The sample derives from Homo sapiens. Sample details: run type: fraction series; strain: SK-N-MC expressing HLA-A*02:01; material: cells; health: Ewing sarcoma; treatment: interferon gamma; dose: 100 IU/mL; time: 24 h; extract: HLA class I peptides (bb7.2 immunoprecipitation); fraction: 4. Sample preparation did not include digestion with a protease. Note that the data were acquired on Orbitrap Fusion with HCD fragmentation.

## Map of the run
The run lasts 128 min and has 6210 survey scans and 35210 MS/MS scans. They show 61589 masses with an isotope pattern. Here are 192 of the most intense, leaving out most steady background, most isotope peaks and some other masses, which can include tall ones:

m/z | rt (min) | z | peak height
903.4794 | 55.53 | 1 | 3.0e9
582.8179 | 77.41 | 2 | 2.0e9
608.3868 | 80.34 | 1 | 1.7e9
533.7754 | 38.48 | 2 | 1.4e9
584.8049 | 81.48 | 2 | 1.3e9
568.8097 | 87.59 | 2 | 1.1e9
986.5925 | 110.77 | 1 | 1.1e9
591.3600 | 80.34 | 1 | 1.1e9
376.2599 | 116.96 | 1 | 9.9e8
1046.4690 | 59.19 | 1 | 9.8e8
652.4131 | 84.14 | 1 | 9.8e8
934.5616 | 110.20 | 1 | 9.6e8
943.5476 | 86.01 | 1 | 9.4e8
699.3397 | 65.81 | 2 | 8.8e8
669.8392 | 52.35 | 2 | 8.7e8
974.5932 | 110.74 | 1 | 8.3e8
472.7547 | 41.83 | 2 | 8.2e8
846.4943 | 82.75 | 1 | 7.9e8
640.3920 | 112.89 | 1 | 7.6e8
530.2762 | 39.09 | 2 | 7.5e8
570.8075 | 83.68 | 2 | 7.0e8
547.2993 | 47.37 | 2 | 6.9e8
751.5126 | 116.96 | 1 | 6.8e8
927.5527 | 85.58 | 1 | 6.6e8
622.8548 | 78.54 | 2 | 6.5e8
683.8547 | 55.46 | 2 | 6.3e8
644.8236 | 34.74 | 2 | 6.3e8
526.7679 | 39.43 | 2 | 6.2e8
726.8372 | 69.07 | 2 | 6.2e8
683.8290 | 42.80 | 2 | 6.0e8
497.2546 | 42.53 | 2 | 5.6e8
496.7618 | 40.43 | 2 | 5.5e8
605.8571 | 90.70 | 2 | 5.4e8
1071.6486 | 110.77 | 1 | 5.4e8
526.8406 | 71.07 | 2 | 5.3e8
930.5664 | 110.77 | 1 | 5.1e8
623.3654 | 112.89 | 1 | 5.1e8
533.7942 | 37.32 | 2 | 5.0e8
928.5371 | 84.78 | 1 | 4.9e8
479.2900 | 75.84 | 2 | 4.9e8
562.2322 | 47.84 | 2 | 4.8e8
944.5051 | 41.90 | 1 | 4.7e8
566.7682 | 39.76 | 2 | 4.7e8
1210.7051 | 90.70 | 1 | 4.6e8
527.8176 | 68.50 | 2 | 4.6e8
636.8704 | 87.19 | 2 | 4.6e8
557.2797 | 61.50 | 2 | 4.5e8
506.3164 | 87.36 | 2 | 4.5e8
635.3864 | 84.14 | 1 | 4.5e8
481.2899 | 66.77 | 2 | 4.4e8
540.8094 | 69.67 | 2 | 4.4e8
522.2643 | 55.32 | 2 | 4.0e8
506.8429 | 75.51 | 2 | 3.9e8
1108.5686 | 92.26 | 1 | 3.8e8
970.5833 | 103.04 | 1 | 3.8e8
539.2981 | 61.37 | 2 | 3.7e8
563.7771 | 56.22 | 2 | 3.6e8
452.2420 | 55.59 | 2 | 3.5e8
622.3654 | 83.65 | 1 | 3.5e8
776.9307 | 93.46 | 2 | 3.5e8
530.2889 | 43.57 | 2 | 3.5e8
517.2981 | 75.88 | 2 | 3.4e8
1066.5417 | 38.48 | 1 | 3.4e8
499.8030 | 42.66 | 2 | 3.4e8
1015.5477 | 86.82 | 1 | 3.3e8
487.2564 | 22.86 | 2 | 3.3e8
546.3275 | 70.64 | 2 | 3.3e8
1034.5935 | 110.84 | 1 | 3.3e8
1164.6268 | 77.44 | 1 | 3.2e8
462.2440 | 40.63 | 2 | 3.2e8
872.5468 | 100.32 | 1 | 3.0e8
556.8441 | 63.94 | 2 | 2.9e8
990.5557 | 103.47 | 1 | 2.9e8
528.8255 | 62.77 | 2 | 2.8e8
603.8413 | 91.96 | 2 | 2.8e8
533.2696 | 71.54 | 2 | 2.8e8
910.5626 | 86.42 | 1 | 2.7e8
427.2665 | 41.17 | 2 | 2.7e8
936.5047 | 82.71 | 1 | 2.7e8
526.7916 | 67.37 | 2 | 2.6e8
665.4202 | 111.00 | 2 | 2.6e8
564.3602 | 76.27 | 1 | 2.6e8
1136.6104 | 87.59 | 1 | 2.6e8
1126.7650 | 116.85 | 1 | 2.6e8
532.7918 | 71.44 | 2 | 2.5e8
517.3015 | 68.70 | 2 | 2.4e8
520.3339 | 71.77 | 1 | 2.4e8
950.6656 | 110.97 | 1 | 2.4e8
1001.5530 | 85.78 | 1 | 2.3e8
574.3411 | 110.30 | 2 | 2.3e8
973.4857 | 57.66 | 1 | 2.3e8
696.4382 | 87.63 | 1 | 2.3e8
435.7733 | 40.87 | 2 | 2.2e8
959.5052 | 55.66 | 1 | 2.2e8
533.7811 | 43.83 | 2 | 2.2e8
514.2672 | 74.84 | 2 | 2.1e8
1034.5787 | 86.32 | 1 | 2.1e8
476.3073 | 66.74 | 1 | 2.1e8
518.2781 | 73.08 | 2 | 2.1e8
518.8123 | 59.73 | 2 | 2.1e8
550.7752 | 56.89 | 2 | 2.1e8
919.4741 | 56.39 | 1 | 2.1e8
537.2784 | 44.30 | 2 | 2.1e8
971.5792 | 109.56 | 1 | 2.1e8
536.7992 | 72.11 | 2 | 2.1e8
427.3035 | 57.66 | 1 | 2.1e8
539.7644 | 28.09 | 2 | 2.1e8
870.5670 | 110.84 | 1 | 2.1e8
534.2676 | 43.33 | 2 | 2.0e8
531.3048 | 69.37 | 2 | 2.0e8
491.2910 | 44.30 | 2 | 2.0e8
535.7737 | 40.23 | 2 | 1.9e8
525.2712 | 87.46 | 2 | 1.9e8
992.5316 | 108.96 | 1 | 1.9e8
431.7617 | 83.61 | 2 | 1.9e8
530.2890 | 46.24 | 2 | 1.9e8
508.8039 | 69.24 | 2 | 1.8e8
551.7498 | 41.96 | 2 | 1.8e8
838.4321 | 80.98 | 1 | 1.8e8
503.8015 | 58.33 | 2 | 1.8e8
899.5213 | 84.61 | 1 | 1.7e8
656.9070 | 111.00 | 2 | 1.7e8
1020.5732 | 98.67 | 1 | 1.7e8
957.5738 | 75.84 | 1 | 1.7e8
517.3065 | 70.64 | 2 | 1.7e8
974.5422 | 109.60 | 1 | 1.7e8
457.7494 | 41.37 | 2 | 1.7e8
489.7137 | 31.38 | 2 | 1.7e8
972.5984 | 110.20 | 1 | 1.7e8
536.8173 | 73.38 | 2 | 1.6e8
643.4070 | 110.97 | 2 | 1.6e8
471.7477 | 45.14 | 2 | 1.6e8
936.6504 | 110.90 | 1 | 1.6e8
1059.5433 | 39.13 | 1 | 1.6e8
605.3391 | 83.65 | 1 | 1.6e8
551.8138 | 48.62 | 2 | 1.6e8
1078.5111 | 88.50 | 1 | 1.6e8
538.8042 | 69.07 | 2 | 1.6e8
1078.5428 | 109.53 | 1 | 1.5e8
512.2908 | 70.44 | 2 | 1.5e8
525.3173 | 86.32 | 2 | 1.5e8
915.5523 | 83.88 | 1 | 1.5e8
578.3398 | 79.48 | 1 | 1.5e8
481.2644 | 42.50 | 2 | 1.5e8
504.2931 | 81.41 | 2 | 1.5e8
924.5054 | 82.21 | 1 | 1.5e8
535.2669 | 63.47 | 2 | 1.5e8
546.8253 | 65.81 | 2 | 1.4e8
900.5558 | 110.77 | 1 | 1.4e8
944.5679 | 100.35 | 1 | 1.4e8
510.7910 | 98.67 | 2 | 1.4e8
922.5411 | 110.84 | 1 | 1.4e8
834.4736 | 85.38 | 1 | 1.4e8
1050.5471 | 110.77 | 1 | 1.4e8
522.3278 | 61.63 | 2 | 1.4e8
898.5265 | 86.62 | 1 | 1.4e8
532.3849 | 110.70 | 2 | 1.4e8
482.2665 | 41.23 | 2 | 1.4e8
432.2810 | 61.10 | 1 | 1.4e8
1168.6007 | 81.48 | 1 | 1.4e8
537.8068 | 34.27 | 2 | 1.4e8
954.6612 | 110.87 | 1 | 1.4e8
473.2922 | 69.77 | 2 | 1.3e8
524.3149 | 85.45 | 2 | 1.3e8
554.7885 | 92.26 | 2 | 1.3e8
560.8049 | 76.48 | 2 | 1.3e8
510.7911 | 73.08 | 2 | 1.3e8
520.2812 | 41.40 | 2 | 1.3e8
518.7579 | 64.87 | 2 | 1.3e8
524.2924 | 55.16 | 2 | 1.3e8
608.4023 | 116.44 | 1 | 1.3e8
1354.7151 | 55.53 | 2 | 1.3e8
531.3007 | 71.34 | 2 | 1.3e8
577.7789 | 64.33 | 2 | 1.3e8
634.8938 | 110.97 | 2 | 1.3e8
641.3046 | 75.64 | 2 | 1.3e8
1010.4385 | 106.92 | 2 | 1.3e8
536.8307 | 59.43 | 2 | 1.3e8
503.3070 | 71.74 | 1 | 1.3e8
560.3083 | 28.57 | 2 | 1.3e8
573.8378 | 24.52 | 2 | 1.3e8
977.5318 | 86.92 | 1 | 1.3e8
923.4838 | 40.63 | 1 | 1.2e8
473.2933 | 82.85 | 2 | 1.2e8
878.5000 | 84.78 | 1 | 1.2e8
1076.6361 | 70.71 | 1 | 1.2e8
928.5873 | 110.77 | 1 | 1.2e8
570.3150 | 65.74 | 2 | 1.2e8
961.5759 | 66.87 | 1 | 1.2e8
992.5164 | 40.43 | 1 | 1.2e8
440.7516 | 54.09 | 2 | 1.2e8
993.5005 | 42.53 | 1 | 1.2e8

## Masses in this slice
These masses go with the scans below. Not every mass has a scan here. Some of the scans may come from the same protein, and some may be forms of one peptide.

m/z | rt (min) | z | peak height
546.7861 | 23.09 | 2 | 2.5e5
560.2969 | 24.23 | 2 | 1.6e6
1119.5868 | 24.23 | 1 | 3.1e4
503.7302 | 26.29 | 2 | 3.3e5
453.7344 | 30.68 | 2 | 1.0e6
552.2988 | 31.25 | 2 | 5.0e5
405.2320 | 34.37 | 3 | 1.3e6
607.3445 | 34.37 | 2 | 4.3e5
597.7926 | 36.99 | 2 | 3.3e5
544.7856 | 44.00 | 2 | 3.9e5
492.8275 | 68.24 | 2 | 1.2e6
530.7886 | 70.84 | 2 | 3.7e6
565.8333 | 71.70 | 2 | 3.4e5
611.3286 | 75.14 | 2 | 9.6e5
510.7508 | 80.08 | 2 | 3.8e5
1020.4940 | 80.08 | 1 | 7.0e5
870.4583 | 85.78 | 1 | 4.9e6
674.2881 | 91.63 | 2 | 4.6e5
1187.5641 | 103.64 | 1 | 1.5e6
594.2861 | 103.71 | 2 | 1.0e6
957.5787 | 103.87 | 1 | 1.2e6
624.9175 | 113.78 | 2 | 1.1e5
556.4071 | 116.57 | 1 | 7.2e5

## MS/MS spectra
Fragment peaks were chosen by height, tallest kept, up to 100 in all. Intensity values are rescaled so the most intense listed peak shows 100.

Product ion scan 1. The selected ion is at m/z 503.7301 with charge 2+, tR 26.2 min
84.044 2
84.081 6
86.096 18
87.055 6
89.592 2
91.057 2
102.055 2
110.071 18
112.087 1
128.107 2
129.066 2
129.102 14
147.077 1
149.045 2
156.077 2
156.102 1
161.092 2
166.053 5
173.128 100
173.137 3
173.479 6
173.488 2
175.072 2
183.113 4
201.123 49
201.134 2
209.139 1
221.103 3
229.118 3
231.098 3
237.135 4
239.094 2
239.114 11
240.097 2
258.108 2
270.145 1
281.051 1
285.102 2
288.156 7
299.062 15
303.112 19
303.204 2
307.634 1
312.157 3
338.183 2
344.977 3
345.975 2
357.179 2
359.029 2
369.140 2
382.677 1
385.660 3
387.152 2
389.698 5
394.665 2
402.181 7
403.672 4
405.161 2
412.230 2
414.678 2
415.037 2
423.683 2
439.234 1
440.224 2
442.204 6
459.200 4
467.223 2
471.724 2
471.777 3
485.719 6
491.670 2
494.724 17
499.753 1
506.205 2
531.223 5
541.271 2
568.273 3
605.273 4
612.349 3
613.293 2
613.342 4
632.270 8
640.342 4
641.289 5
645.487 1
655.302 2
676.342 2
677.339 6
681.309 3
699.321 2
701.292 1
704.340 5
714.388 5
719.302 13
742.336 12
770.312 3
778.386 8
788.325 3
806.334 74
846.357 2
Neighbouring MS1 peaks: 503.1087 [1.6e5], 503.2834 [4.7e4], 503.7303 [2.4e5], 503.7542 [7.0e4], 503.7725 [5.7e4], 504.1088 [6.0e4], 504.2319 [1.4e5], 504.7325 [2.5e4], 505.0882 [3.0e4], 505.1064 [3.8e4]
Annotation: 166.053 -> y1, 303.112 -> y2, 402.181 -> y3, 531.223 -> y4, 632.270 -> y5, 719.302 -> y6, 806.334 -> y7, 403.672 -> y7 2+, 201.123 -> b2, 288.156 -> b3, 605.273 -> b6, 704.340 -> b7, 239.114 -> y2-CH4SO, 285.102 -> y2-H2O, 338.183 -> y3-CH4SO, 467.223 -> y4-CH4SO, 568.273 -> y5-CH4SO, 307.634 -> y5-H2O 2+, 655.302 -> y6-CH4SO, 701.292 -> y6-H2O, 742.336 -> y7-CH4SO, 788.325 -> y7-H2O, 394.665 -> y7-H2O 2+, 183.113 -> b2-H2O, 270.145 -> b3-H2O, 357.179 -> b4-H2O, 173.128 -> a2, 494.724 -> prec-H2O 2+, 147.077 -> internal SS-CO, 175.072 -> internal SS, 209.139 -> internal VH-CO, 229.118 -> internal EV, 231.098 -> internal TE, 237.135 -> internal VH, 405.161 -> internal SSTE, 84.044 -> immonium E-H2O, 86.096 -> immonium L/I, 102.055 -> immonium E, 110.071 -> immonium H
Best match: SLSSTEVHM[Oxidation]
Confidence: near certain, 99%

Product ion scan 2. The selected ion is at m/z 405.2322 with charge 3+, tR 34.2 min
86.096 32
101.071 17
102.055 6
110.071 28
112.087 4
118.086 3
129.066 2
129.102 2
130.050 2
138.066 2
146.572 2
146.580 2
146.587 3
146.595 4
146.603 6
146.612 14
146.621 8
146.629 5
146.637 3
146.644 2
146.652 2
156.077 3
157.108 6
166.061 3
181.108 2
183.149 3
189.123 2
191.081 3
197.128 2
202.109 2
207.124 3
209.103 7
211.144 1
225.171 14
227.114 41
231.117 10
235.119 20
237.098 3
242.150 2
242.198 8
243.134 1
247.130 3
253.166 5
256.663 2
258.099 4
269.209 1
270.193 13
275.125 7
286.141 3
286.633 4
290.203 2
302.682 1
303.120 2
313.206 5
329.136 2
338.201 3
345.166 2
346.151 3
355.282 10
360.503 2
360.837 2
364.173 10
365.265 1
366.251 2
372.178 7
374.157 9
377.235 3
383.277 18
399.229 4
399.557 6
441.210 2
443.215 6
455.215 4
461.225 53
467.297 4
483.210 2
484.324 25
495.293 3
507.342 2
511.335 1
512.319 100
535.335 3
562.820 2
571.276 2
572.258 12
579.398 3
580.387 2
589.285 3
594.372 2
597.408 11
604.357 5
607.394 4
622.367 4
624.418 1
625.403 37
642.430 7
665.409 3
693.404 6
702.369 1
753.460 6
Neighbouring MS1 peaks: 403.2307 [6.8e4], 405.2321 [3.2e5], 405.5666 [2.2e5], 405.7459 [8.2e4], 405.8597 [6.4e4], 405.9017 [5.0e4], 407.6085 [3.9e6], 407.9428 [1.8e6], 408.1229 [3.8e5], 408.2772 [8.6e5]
Annotation: 227.114 -> y2, 364.173 -> y3, 461.225 -> y4, 231.117 -> y4 2+, 589.285 -> y5, 702.369 -> y6, 270.193 -> b2, 383.277 -> b3, 512.319 -> b4, 256.663 -> b4 2+, 625.403 -> b5, 313.206 -> b5 2+, 753.460 -> b6, 377.235 -> b6 2+, 562.820 -> b9 2+, 209.103 -> y2-H2O, 443.215 -> y4-H2O, 572.258 -> y5-NH3, 286.633 -> y5-NH3 2+, 253.166 -> b2-NH3, 365.265 -> b3-H2O, 366.251 -> b3-NH3, 495.293 -> b4-NH3, 607.394 -> b5-H2O, 242.198 -> a2, 355.282 -> a3, 484.324 -> a4, 597.408 -> a5, 399.229 -> prec-H2O 3+, 399.557 -> prec-NH3 3+, 207.124 -> internal PH-CO, 235.119 -> internal PH, 242.150 -> internal IQ, 243.134 -> internal LE, 247.130 -> internal HH-CO, 275.125 -> internal HH, 372.178 -> internal PHH, 86.096 -> immonium L/I, 101.071 -> immonium Q, 102.055 -> immonium E, 110.071 -> immonium H, 112.087 -> immonium R-NH3
Best match: RILEIQPHHA
Confidence: near certain, 99%

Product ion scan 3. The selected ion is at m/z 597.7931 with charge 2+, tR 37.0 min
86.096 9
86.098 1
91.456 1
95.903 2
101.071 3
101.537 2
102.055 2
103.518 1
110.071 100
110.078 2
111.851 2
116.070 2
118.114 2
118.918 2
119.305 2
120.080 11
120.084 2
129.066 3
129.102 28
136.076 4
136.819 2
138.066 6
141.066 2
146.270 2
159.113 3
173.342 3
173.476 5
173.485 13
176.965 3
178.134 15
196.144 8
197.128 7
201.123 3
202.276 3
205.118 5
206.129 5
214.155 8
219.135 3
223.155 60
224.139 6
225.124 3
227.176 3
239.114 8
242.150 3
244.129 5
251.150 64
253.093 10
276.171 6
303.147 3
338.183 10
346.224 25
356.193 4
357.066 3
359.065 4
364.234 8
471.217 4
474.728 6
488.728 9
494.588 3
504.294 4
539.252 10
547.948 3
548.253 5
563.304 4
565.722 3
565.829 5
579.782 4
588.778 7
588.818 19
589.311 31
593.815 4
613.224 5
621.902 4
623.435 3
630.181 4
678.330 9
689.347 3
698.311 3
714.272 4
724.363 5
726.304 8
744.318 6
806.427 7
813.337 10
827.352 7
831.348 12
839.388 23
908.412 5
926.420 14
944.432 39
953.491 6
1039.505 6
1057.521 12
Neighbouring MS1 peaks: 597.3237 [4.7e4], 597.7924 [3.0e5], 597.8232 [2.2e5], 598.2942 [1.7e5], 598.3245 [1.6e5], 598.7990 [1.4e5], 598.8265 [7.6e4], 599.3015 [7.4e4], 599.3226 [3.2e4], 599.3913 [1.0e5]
Annotation: 219.135 -> y2, 356.193 -> y3, 471.217 -> y4, 744.318 -> y7, 831.348 -> y8, 944.432 -> y9, 1057.521 -> y10, 251.150 -> b2, 364.234 -> b3, 724.363 -> b7, 839.388 -> b8, 488.728 -> b9 2+, 539.252 -> b10 2+, 201.123 -> y2-H2O, 338.183 -> y3-H2O, 726.304 -> y7-H2O, 813.337 -> y8-H2O, 926.420 -> y9-H2O, 1039.505 -> y10-H2O, 346.224 -> b3-H2O, 504.294 -> b5-H2O, 223.155 -> a2, 227.176 -> internal LL, 239.114 -> internal HT, 253.093 -> internal DH, 86.096 -> immonium L/I, 110.071 -> immonium H
Best match: HLLSASDDHTV
Confidence: near certain, 99%

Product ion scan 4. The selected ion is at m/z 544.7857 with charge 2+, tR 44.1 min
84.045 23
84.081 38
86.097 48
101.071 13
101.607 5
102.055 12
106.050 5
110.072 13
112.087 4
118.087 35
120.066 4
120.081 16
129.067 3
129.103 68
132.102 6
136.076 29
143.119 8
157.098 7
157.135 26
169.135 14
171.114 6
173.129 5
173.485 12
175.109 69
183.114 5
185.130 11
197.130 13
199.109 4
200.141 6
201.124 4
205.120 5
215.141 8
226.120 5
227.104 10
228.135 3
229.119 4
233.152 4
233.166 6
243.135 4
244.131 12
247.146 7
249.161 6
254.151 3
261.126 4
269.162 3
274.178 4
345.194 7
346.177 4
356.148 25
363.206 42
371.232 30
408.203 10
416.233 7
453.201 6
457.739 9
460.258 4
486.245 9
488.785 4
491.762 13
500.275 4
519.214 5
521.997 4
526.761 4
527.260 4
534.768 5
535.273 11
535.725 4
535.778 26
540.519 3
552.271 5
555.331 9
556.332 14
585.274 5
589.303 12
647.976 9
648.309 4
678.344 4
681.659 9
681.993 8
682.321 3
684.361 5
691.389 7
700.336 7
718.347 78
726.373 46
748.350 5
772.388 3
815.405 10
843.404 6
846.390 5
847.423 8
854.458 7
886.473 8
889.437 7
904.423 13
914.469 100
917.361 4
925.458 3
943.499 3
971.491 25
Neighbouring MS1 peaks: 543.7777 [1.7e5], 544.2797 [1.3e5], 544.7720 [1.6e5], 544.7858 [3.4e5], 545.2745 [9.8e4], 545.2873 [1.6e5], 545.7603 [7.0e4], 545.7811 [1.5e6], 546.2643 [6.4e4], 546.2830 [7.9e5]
Annotation: 118.087 -> y1, 175.109 -> y2, 274.178 -> y3, 371.232 -> y4, 500.275 -> y5, 726.373 -> y7, 889.437 -> y8, 200.141 -> b2, 363.206 -> b3, 460.258 -> b4, 589.303 -> b5, 718.347 -> b6, 815.405 -> b7, 408.203 -> b7 2+, 914.469 -> b8, 457.739 -> b8 2+, 971.491 -> b9, 486.245 -> b9 2+, 157.098 -> y2-H2O, 183.114 -> b2-NH3, 345.194 -> b3-H2O, 346.177 -> b3-NH3, 700.336 -> b6-H2O, 886.473 -> a8, 943.499 -> a9, 535.778 -> prec-H2O 2+, 169.135 -> internal PV-CO, 197.130 -> internal PV, 199.109 -> internal PE-CO, 227.104 -> internal PE, 254.151 -> internal PVG, 261.126 -> internal YP, 356.148 -> internal PEE, 453.201 -> internal PEEP, 519.214 -> internal YPEE, 552.271 -> internal PEEPV, 84.045 -> immonium E-H2O, 84.081 -> immonium K-NH3, 102.055 -> immonium E, 136.076 -> immonium Y
Best match: KAYPEEPVGV
Confidence: near certain, 99%

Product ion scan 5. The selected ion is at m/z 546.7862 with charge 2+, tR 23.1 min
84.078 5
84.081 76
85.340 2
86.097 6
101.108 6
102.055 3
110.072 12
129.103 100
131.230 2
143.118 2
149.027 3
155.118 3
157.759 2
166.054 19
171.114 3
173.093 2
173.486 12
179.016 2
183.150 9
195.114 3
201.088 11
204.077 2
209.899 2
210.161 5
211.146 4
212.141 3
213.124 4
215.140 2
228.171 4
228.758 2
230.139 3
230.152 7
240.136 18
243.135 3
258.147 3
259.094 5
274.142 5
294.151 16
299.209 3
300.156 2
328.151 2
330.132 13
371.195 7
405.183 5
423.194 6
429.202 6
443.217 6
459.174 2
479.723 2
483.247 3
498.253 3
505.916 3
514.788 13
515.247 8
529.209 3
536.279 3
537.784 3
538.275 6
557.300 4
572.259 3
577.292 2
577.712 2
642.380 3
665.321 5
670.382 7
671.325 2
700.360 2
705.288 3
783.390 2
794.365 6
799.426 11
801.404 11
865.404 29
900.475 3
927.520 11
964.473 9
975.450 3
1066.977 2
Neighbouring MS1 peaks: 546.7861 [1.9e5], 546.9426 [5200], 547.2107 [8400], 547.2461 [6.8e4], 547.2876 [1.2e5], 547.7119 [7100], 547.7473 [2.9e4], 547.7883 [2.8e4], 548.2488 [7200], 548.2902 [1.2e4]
Annotation: 166.054 -> y1, 294.151 -> y2, 423.194 -> y3, 536.279 -> y4, 665.321 -> y5, 794.365 -> y6, 865.404 -> y7, 964.473 -> y8, 228.171 -> b2, 299.209 -> b3, 557.300 -> b5, 670.382 -> b6, 799.426 -> b7, 927.520 -> b8, 230.152 -> y2-CH4SO, 405.183 -> y3-H2O, 801.404 -> y7-CH4SO, 900.475 -> y8-CH4SO, 210.161 -> b2-H2O, 211.146 -> b2-NH3, 101.108 -> a1, 514.788 -> prec-CH4SO 2+, 537.784 -> prec-H2O 2+, 538.275 -> prec-NH3 2+, 300.156 -> internal VAE, 330.132 -> internal AEE, 429.202 -> internal VAEE, 443.217 -> internal AEEI, 84.081 -> immonium K-NH3, 86.097 -> immonium L/I, 102.055 -> immonium E
Best match: KVAEEIEKM[Oxidation]
Confidence: near certain, 99%

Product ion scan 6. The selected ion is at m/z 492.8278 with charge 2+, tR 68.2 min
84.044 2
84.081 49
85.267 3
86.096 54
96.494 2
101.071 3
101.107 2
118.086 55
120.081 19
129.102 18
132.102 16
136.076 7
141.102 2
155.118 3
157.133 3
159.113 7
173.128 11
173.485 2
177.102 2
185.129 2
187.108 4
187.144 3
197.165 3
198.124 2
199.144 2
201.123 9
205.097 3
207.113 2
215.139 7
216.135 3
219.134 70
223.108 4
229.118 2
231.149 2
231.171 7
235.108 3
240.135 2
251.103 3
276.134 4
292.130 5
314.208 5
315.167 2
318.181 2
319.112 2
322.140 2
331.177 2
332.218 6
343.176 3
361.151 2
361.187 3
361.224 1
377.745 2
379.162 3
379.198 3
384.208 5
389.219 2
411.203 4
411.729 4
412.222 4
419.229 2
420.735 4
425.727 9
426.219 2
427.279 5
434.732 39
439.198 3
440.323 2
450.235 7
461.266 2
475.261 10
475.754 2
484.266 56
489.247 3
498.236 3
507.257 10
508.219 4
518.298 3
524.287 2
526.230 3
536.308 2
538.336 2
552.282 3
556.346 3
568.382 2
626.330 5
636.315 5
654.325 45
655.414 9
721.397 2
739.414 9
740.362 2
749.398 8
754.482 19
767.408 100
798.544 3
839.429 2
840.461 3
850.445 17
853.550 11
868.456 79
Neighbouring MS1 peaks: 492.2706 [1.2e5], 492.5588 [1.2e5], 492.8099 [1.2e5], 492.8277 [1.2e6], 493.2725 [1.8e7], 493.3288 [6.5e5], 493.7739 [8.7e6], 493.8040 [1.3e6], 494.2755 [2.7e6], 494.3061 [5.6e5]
Annotation: 132.102 -> y1, 231.171 -> y2, 798.544 -> y7, 187.108 -> b2, 315.167 -> b3, 556.346 -> b5, 655.414 -> b6, 754.482 -> b7, 377.745 -> b7 2+, 853.550 -> b8, 427.279 -> b8 2+, 538.336 -> b5-H2O, 159.113 -> a2, 84.044 -> immonium Q-NH3, 84.081 -> immonium K-NH3, 86.096 -> immonium L/I, 101.071 -> immonium Q, 101.107 -> immonium K
Best match: SVQKLVVVI
Confidence: very likely, 95%
Another precursor seems to contribute: KSYAGFLTV [z=2] - 118.086 -> y1, 216.135 -> b2, 219.134 -> y2, 332.218 -> y3, 379.198 -> b3, 450.235 -> b4, 507.257 -> b5, 536.308 -> y5, 654.325 -> b6, 767.408 -> b7, 868.456 -> b8

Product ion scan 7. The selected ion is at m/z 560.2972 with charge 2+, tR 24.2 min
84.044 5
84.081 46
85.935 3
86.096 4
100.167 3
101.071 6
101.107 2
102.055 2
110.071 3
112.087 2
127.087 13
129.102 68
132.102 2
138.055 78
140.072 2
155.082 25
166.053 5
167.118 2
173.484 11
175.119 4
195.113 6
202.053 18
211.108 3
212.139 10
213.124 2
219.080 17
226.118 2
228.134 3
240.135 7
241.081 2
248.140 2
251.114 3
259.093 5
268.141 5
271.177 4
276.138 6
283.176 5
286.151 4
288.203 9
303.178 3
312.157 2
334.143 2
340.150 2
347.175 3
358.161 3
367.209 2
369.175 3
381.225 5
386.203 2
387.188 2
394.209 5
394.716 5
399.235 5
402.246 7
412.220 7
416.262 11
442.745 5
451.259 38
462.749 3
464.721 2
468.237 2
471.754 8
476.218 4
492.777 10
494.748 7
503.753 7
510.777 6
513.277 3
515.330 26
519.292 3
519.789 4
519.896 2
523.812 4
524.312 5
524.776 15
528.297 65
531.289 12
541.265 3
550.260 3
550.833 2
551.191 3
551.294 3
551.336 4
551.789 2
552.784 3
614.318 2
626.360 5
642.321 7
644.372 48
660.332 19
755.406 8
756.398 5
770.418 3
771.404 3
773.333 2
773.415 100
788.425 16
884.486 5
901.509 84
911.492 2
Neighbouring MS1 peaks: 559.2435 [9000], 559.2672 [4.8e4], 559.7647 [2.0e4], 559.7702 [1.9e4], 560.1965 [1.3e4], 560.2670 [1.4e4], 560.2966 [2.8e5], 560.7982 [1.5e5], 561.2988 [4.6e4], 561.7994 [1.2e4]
Annotation: 132.102 -> y1, 288.203 -> y2, 416.262 -> y3, 515.330 -> y4, 644.372 -> y5, 773.415 -> y6, 901.509 -> y7, 451.259 -> y7 2+, 524.776 -> y8 2+, 219.080 -> b2, 347.175 -> b3, 476.218 -> b4, 494.748 -> b8 2+, 271.177 -> y2-NH3, 399.235 -> y3-NH3, 626.360 -> y5-H2O, 755.406 -> y6-H2O, 884.486 -> y7-NH3, 442.745 -> y7-NH3 2+, 492.777 -> y8-CH4SO 2+, 155.082 -> b2-CH4SO, 283.176 -> b3-CH4SO, 412.220 -> b4-CH4SO, 541.265 -> b5-CH4SO, 528.297 -> prec-CH4SO 2+, 551.294 -> prec-H2O 2+, 340.150 -> internal EEV-H2O, 358.161 -> internal EEV, 369.175 -> internal KEE-H2O, 387.188 -> internal KEE, 513.277 -> internal EVQR, 84.044 -> immonium E-H2O, 84.081 -> immonium K-NH3, 86.096 -> immonium L/I, 101.071 -> immonium Q, 101.107 -> immonium K, 102.055 -> immonium E, 112.087 -> immonium R-NH3
Best match: AM[Oxidation]KEEVQRL
Confidence: near certain, 99%

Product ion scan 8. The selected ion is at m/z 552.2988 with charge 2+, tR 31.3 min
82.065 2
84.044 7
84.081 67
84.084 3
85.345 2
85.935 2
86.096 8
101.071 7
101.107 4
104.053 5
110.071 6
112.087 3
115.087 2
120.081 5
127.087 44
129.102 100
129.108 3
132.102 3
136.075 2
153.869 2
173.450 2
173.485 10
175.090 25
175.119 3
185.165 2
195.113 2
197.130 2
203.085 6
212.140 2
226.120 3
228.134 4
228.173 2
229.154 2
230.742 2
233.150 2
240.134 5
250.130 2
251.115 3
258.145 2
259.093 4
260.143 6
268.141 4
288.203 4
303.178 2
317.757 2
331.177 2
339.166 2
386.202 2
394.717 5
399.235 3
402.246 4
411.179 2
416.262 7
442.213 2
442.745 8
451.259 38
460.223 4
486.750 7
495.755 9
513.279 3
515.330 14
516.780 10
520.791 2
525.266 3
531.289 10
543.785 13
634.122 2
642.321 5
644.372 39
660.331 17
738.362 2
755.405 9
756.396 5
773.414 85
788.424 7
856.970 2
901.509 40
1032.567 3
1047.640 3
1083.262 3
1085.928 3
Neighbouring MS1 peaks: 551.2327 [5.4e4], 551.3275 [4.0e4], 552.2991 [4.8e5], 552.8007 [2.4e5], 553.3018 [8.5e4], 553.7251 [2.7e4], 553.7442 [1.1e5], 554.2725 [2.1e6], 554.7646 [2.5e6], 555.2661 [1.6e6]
Compared with scan 7, the neutral mass is about 16.00 Da lighter. Recurring here: that scan's y1, y2, y3, y4, y5, y6, y7 and y7 2+. Shifted by that mass, divided by the ion's charge: scan 7's b2 to 203.085, b3 to 331.177, b4 to 460.223, b8 2+ to 486.750, y8 2+ to 516.780.
Annotation: 132.102 -> y1, 288.203 -> y2, 416.262 -> y3, 515.330 -> y4, 644.372 -> y5, 773.414 -> y6, 901.509 -> y7, 451.259 -> y7 2+, 516.780 -> y8 2+, 203.085 -> b2, 331.177 -> b3, 460.223 -> b4, 486.750 -> b8 2+, 399.235 -> y3-NH3, 755.405 -> y6-H2O, 756.396 -> y6-NH3, 442.745 -> y7-NH3 2+, 442.213 -> b4-H2O, 175.090 -> a2, 543.785 -> prec-NH3 2+, 228.134 -> internal VQ, 240.134 -> internal KE-H2O, 258.145 -> internal KE, 259.093 -> internal EE, 260.143 -> internal MK, 513.279 -> internal EVQR, 84.044 -> immonium E-H2O, 84.081 -> immonium K-NH3, 86.096 -> immonium L/I, 101.071 -> immonium Q, 101.107 -> immonium K, 104.053 -> immonium M, 112.087 -> immonium R-NH3
Best match: AMKEEVQRL
Confidence: near certain, 99%

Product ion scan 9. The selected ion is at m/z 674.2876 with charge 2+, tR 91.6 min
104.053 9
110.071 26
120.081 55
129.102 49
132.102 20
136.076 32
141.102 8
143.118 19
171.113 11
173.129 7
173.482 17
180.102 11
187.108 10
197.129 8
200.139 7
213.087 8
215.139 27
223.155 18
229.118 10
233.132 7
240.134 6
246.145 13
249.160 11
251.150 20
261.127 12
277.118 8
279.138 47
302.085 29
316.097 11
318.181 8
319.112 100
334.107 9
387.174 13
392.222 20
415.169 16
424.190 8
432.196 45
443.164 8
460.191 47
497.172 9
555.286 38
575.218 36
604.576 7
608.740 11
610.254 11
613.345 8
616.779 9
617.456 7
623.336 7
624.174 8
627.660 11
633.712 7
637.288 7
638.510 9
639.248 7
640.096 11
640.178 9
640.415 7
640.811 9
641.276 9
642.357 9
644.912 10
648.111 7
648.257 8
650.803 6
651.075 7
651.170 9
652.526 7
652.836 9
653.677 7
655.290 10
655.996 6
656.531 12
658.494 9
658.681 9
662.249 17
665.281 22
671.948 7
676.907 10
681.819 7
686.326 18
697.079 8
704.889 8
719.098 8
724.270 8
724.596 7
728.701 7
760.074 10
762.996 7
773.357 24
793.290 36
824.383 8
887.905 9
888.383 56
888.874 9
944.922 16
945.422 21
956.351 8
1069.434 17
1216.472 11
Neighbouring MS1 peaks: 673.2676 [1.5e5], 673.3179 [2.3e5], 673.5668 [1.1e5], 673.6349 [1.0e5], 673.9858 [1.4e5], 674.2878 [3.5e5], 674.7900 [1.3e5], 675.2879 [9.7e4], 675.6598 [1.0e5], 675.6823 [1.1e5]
Annotation: -
Best match: unassigned

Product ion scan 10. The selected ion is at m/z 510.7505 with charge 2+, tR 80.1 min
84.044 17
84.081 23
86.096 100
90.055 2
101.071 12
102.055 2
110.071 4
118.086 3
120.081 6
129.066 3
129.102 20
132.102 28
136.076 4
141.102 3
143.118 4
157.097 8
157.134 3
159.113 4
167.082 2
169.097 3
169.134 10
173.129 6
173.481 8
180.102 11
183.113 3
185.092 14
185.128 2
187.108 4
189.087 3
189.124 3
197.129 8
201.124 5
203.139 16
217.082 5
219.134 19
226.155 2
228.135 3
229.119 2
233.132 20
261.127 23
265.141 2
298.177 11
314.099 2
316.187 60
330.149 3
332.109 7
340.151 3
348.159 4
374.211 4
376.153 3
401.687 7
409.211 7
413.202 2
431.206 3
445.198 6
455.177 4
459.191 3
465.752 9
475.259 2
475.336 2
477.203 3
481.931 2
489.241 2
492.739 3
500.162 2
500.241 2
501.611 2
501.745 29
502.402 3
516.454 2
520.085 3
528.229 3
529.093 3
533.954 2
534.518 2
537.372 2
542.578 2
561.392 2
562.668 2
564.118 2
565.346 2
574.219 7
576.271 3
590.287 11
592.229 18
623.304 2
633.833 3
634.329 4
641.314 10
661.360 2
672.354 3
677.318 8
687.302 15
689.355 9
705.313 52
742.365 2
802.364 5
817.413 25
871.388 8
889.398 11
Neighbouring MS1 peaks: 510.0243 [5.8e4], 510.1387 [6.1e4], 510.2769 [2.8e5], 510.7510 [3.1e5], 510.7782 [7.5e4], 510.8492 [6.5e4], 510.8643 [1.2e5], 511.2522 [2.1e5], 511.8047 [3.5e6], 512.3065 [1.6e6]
Annotation: 132.102 -> y1, 219.134 -> y2, 316.187 -> y3, 261.127 -> b2, 348.159 -> b3, 477.203 -> b4, 592.229 -> b5, 705.313 -> b6, 802.364 -> b7, 889.398 -> b8, 201.124 -> y2-H2O, 298.177 -> y3-H2O, 742.365 -> y7-H2O, 197.129 -> b2-CH4SO, 330.149 -> b3-H2O, 413.202 -> b4-CH4SO, 459.191 -> b4-H2O, 528.229 -> b5-CH4SO, 574.219 -> b5-H2O, 641.314 -> b6-CH4SO, 687.302 -> b6-H2O, 871.388 -> b8-H2O, 233.132 -> a2, 677.318 -> a6, 501.745 -> prec-H2O 2+, 157.097 -> internal PS-CO, 167.082 -> internal PS-H2O, 185.092 -> internal PS, 189.087 -> internal SE-CO, 217.082 -> internal SE, 229.119 -> internal DL, 314.099 -> internal SED-H2O, 332.109 -> internal SED, 84.044 -> immonium E-H2O, 86.096 -> immonium L/I, 102.055 -> immonium E
Best match: M[Oxidation]LSEDLPSL
Confidence: near certain, 99%

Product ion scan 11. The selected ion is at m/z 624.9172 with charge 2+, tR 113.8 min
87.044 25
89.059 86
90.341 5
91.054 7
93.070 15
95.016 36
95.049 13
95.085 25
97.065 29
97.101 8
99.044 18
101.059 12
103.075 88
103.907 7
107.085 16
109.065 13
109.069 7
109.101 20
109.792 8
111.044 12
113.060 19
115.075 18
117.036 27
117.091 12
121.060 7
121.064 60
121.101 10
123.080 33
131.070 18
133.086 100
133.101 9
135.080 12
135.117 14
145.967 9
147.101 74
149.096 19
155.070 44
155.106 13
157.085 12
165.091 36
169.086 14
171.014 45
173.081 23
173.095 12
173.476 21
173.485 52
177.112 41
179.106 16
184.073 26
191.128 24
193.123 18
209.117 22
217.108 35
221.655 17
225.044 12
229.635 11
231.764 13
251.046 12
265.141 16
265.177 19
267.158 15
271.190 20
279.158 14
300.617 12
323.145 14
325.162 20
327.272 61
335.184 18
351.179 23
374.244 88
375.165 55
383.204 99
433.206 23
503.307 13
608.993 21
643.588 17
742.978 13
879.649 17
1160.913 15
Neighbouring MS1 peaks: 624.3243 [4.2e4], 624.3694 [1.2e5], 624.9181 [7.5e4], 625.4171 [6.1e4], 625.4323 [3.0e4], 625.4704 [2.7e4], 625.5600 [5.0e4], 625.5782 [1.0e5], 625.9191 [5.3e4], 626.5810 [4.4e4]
Annotation: -
Best match: no reliable match

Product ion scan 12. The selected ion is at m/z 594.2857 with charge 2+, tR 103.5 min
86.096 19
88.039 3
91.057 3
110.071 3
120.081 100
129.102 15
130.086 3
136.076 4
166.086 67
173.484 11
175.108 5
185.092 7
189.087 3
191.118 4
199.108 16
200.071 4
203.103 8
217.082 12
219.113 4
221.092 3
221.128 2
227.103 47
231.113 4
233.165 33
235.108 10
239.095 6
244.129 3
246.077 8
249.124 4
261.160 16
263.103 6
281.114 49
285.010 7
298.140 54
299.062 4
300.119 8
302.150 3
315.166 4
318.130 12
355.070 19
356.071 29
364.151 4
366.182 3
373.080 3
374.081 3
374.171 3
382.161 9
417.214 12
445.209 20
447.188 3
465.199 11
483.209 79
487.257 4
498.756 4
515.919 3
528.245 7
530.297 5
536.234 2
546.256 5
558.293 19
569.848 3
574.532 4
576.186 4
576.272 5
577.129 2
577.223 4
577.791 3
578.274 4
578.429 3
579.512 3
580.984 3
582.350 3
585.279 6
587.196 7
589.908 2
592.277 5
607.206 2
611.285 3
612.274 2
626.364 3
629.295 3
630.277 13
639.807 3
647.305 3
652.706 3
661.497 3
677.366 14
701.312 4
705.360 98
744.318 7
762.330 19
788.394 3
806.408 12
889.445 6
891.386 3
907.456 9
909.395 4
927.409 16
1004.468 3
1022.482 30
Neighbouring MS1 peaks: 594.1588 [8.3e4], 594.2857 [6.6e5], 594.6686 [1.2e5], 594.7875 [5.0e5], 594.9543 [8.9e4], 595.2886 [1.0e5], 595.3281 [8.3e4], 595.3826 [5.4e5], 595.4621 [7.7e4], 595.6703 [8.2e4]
Annotation: 166.086 -> y1, 281.114 -> y2, 382.161 -> y3, 483.209 -> y4, 630.277 -> y5, 701.312 -> y6, 927.409 -> y8, 261.160 -> b2, 487.257 -> b4, 558.293 -> b5, 705.360 -> b6, 806.408 -> b7, 907.456 -> b8, 1022.482 -> b9, 263.103 -> y2-H2O, 364.151 -> y3-H2O, 465.199 -> y4-H2O, 909.395 -> y8-H2O, 788.394 -> b7-H2O, 889.445 -> b8-H2O, 1004.468 -> b9-H2O, 233.165 -> a2, 530.297 -> a5, 677.366 -> a6, 585.279 -> prec-H2O 2+, 175.108 -> internal TT-CO, 185.092 -> internal TT-H2O, 189.087 -> internal TD-CO, 191.118 -> internal AF-CO, 199.108 -> internal PE-CO, 203.103 -> internal TT, 217.082 -> internal TD, 219.113 -> internal AF, 221.128 -> internal FT-CO, 227.103 -> internal PE, 231.113 -> internal FT-H2O, 249.124 -> internal FT, 298.140 -> internal PEA, 300.119 -> internal TTD-H2O, 318.130 -> internal TTD, 445.209 -> internal PEAF, 546.256 -> internal PEAFT, 647.305 -> internal PEAFTT, 86.096 -> immonium L/I, 88.039 -> immonium D, 120.081 -> immonium F
Best match: FLPEAFTTDF
Confidence: near certain, 99%

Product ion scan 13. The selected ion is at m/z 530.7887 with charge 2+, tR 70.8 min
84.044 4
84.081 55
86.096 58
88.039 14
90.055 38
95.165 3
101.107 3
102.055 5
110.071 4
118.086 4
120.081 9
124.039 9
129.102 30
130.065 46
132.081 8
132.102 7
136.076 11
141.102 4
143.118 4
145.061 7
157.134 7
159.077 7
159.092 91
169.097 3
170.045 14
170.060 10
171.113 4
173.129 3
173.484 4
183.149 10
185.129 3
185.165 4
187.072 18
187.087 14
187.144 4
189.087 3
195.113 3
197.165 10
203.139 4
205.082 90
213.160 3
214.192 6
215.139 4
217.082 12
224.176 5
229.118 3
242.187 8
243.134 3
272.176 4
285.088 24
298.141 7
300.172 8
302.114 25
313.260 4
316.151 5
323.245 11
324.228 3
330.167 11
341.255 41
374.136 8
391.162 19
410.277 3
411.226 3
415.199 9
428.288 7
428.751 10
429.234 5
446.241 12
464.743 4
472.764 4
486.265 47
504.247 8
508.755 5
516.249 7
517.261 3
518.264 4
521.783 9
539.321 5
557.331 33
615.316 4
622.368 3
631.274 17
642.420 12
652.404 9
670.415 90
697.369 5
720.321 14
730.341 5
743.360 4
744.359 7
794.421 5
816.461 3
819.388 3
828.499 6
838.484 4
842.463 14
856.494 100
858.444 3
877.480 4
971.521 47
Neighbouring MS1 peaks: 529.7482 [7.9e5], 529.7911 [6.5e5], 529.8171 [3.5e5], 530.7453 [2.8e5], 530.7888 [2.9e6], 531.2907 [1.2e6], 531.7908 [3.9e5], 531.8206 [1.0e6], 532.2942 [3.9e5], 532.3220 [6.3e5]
Annotation: 90.055 -> y1, 205.082 -> y2, 391.162 -> y3, 504.247 -> y4, 720.321 -> y6, 819.388 -> y7, 242.187 -> b2, 341.255 -> b3, 428.288 -> b4, 557.331 -> b5, 670.415 -> b6, 856.494 -> b7, 428.751 -> b7 2+, 971.521 -> b8, 486.265 -> b8 2+, 187.072 -> y2-H2O, 224.176 -> b2-H2O, 323.245 -> b3-H2O, 324.228 -> b3-NH3, 410.277 -> b4-H2O, 539.321 -> b5-H2O, 652.404 -> b6-H2O, 838.484 -> b7-H2O, 101.107 -> a1, 214.192 -> a2, 313.260 -> a3, 642.420 -> a6, 828.499 -> a7, 521.783 -> prec-H2O 2+, 185.165 -> internal LV-CO, 189.087 -> internal SE-CO, 213.160 -> internal LV, 215.139 -> internal EL-CO, 217.082 -> internal SE, 243.134 -> internal EL, 272.176 -> internal LW-CO, 298.141 -> internal VSE-H2O, 300.172 -> internal LW, 302.114 -> internal WD, 316.151 -> internal VSE, 330.167 -> internal SEL, 415.199 -> internal LWD, 429.234 -> internal LVSE, 516.249 -> internal SELW, 84.044 -> immonium E-H2O, 84.081 -> immonium K-NH3, 86.096 -> immonium L/I, 88.039 -> immonium D, 102.055 -> immonium E, 159.092 -> immonium W
Best match: KLVSELWDA
Confidence: near certain, 99%

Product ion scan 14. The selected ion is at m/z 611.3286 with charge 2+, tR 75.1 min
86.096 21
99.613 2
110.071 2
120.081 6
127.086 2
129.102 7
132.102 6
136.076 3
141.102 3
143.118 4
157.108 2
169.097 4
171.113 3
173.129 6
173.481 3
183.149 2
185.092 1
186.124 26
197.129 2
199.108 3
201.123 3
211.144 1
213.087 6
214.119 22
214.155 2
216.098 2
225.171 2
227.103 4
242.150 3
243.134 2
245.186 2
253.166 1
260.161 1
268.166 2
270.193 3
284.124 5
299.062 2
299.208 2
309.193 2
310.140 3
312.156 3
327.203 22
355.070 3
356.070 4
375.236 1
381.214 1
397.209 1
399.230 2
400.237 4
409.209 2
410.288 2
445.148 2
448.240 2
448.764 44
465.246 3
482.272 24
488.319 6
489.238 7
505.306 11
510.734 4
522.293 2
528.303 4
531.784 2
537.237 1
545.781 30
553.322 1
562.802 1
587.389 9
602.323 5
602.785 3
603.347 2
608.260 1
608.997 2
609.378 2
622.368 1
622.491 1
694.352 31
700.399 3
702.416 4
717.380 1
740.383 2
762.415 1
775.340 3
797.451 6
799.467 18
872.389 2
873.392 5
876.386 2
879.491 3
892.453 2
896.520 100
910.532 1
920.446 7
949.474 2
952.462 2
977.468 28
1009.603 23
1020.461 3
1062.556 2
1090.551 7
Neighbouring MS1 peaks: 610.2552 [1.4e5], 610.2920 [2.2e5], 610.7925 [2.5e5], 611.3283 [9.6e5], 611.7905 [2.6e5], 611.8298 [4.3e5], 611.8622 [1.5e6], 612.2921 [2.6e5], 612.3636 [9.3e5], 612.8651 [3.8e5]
Annotation: 132.102 -> y1, 245.186 -> y2, 528.303 -> y5, 740.383 -> y7, 952.462 -> y9, 270.193 -> b2, 482.272 -> b4, 694.352 -> b6, 920.446 -> b8, 977.468 -> b9, 489.238 -> b9 2+, 1090.551 -> b10, 545.781 -> b10 2+, 253.166 -> b2-NH3, 465.246 -> b4-NH3, 892.453 -> a8, 949.474 -> a9, 1062.556 -> a10, 602.323 -> prec-H2O 2+, 284.124 -> internal PEG, 310.140 -> internal PDP, 397.209 -> internal PEGL, 86.096 -> immonium L/I
Best match: RLPDPDPEGLL
Confidence: near certain, 99%
Another precursor seems to contribute: NVLPPDVLTRV [z=2] - 214.119 -> b2, 327.203 -> b3, 375.236 -> y3, 488.319 -> y4, 587.389 -> y5, 702.416 -> y6, 799.467 -> y7, 896.520 -> y8, 1009.603 -> y9

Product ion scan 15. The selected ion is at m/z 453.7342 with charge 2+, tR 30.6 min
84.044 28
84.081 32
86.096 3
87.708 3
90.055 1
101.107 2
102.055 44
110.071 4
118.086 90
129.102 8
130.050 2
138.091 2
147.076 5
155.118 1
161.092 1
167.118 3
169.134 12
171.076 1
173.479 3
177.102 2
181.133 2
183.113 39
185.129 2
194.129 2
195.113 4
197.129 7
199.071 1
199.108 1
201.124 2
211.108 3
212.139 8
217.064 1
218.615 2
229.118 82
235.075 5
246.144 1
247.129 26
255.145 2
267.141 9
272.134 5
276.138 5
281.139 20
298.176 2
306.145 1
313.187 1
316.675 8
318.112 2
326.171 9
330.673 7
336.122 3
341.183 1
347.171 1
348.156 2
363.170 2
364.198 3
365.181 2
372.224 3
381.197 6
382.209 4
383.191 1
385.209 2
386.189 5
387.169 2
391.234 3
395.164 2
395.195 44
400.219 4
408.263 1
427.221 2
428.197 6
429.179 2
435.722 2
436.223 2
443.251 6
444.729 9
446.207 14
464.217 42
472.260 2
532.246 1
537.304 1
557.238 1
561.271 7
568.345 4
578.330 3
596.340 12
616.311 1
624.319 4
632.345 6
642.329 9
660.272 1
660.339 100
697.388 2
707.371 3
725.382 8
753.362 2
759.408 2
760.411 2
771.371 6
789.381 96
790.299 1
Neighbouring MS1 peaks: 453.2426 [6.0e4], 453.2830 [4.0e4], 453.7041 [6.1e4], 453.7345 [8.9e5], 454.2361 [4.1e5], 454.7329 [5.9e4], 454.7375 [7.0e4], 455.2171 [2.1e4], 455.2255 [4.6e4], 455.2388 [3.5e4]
Annotation: 118.086 -> y1, 247.129 -> y2, 443.251 -> y4, 276.138 -> b2, 363.170 -> b3, 464.217 -> b4, 561.271 -> b5, 281.139 -> b5 2+, 660.339 -> b6, 330.673 -> b6 2+, 789.381 -> b7, 395.195 -> b7 2+, 229.118 -> y2-H2O, 212.139 -> b2-CH4SO, 400.219 -> b4-CH4SO, 446.207 -> b4-H2O, 272.134 -> b5-H2O 2+, 596.340 -> b6-CH4SO, 642.329 -> b6-H2O, 725.382 -> b7-CH4SO, 771.371 -> b7-H2O, 386.189 -> b7-H2O 2+, 101.107 -> a1, 436.223 -> a4, 632.345 -> a6, 444.729 -> prec-H2O 2+, 169.134 -> internal PV-CO, 197.129 -> internal PV, 199.108 -> internal TP, 217.064 -> internal M[Oxidation]S-H2O, 235.075 -> internal M[Oxidation]S, 298.176 -> internal TPV, 318.112 -> internal M[Oxidation]ST-H2O, 326.171 -> internal PVE, 336.122 -> internal M[Oxidation]ST, 385.209 -> internal STPV, 427.221 -> internal TPVE, 84.044 -> immonium E-H2O, 84.081 -> immonium K-NH3, 102.055 -> immonium E
Best match: KM[Oxidation]STPVEV
Confidence: very likely, 95%

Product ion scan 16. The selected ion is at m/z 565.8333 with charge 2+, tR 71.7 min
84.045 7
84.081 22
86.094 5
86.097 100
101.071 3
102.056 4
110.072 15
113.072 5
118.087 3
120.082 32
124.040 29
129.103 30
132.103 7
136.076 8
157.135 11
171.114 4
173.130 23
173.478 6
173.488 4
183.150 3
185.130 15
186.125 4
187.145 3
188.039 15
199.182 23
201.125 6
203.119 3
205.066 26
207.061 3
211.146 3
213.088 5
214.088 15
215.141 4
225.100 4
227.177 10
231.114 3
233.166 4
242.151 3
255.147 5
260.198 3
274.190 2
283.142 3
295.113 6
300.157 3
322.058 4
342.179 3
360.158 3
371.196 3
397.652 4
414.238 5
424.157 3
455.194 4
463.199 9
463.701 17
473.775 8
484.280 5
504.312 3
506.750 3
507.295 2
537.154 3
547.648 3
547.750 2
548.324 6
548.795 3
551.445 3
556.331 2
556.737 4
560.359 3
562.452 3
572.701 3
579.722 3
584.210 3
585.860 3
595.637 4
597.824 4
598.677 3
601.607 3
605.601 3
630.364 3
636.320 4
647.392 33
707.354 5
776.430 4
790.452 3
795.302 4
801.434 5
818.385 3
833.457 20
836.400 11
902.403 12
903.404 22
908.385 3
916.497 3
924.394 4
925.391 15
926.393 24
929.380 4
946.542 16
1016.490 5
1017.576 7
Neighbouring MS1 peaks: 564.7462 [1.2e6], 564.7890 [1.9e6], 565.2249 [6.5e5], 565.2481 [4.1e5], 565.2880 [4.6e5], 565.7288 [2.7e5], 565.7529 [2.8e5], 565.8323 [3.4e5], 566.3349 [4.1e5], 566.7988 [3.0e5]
Annotation: 118.087 -> y1, 274.190 -> y2, 647.392 -> y5, 776.430 -> y6, 833.457 -> y7, 946.542 -> y8, 473.775 -> y8 2+, 1017.576 -> y9, 185.130 -> b2, 484.280 -> b5, 507.295 -> b9 2+, 630.364 -> y5-NH3, 157.135 -> a2, 242.151 -> internal ALG, 300.157 -> internal LGE, 371.196 -> internal ALGE, 84.045 -> immonium E-H2O, 86.097 -> immonium L/I, 102.056 -> immonium E, 136.076 -> immonium Y
Best match: IALGEPLYRV
Confidence: near certain, 99%
Another precursor seems to contribute: FM[Oxidation]EAFFSHV [z=2] - 255.147 -> y2, 295.113 -> b2, 342.179 -> y3, 424.157 -> b3, 636.320 -> y5, 707.354 -> y6, 836.400 -> y7

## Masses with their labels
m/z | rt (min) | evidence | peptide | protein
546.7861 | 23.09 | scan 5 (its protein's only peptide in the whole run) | KVAEEIEKM[Oxidation] | ODF2L (rests on one peptide)
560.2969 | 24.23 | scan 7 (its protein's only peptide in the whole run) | AM[Oxidation]KEEVQRL | EGFL7 (rests on one peptide)
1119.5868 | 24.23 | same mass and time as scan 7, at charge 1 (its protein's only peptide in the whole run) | AM[Oxidation]KEEVQRL | EGFL7 (rests on one peptide)
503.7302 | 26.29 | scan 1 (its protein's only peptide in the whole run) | SLSSTEVHM[Oxidation] | RUBCNL (rests on one peptide)
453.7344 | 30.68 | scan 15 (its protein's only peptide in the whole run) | KM[Oxidation]STPVEV | CSNK1A1L (or a close relative) (rests on one peptide)
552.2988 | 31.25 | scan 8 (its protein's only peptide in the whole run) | AMKEEVQRL | EGFL7 (rests on one peptide)
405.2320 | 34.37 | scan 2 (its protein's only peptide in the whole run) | RILEIQPHHA | PIGO (rests on one peptide)
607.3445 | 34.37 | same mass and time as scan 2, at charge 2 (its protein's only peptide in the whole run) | RILEIQPHHA | PIGO (rests on one peptide)
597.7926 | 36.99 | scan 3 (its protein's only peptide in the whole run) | HLLSASDDHTV | RBBP7 (rests on one peptide)
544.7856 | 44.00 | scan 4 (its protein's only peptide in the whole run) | KAYPEEPVGV | UAP1L1 (rests on one peptide)
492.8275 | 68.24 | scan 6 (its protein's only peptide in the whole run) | SVQKLVVVI | MAD2L1 (rests on one peptide)
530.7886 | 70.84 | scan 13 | KLVSELWDA | HARS1
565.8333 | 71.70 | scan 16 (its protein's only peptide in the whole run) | IALGEPLYRV | PICK1 (rests on one peptide)
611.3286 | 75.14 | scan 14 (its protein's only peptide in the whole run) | RLPDPDPEGLL | SIX5 (rests on one peptide)
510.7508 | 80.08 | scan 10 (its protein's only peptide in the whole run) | M[Oxidation]LSEDLPSL | IFT140 (rests on one peptide)
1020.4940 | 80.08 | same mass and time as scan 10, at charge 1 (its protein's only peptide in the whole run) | M[Oxidation]LSEDLPSL | IFT140 (rests on one peptide)
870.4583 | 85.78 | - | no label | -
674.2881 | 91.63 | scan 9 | no label | -
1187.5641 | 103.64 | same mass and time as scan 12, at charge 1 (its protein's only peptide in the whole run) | FLPEAFTTDF | EDEM3 (rests on one peptide)
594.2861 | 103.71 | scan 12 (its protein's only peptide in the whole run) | FLPEAFTTDF | EDEM3 (rests on one peptide)
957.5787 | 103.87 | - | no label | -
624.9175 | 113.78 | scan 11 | no label | -
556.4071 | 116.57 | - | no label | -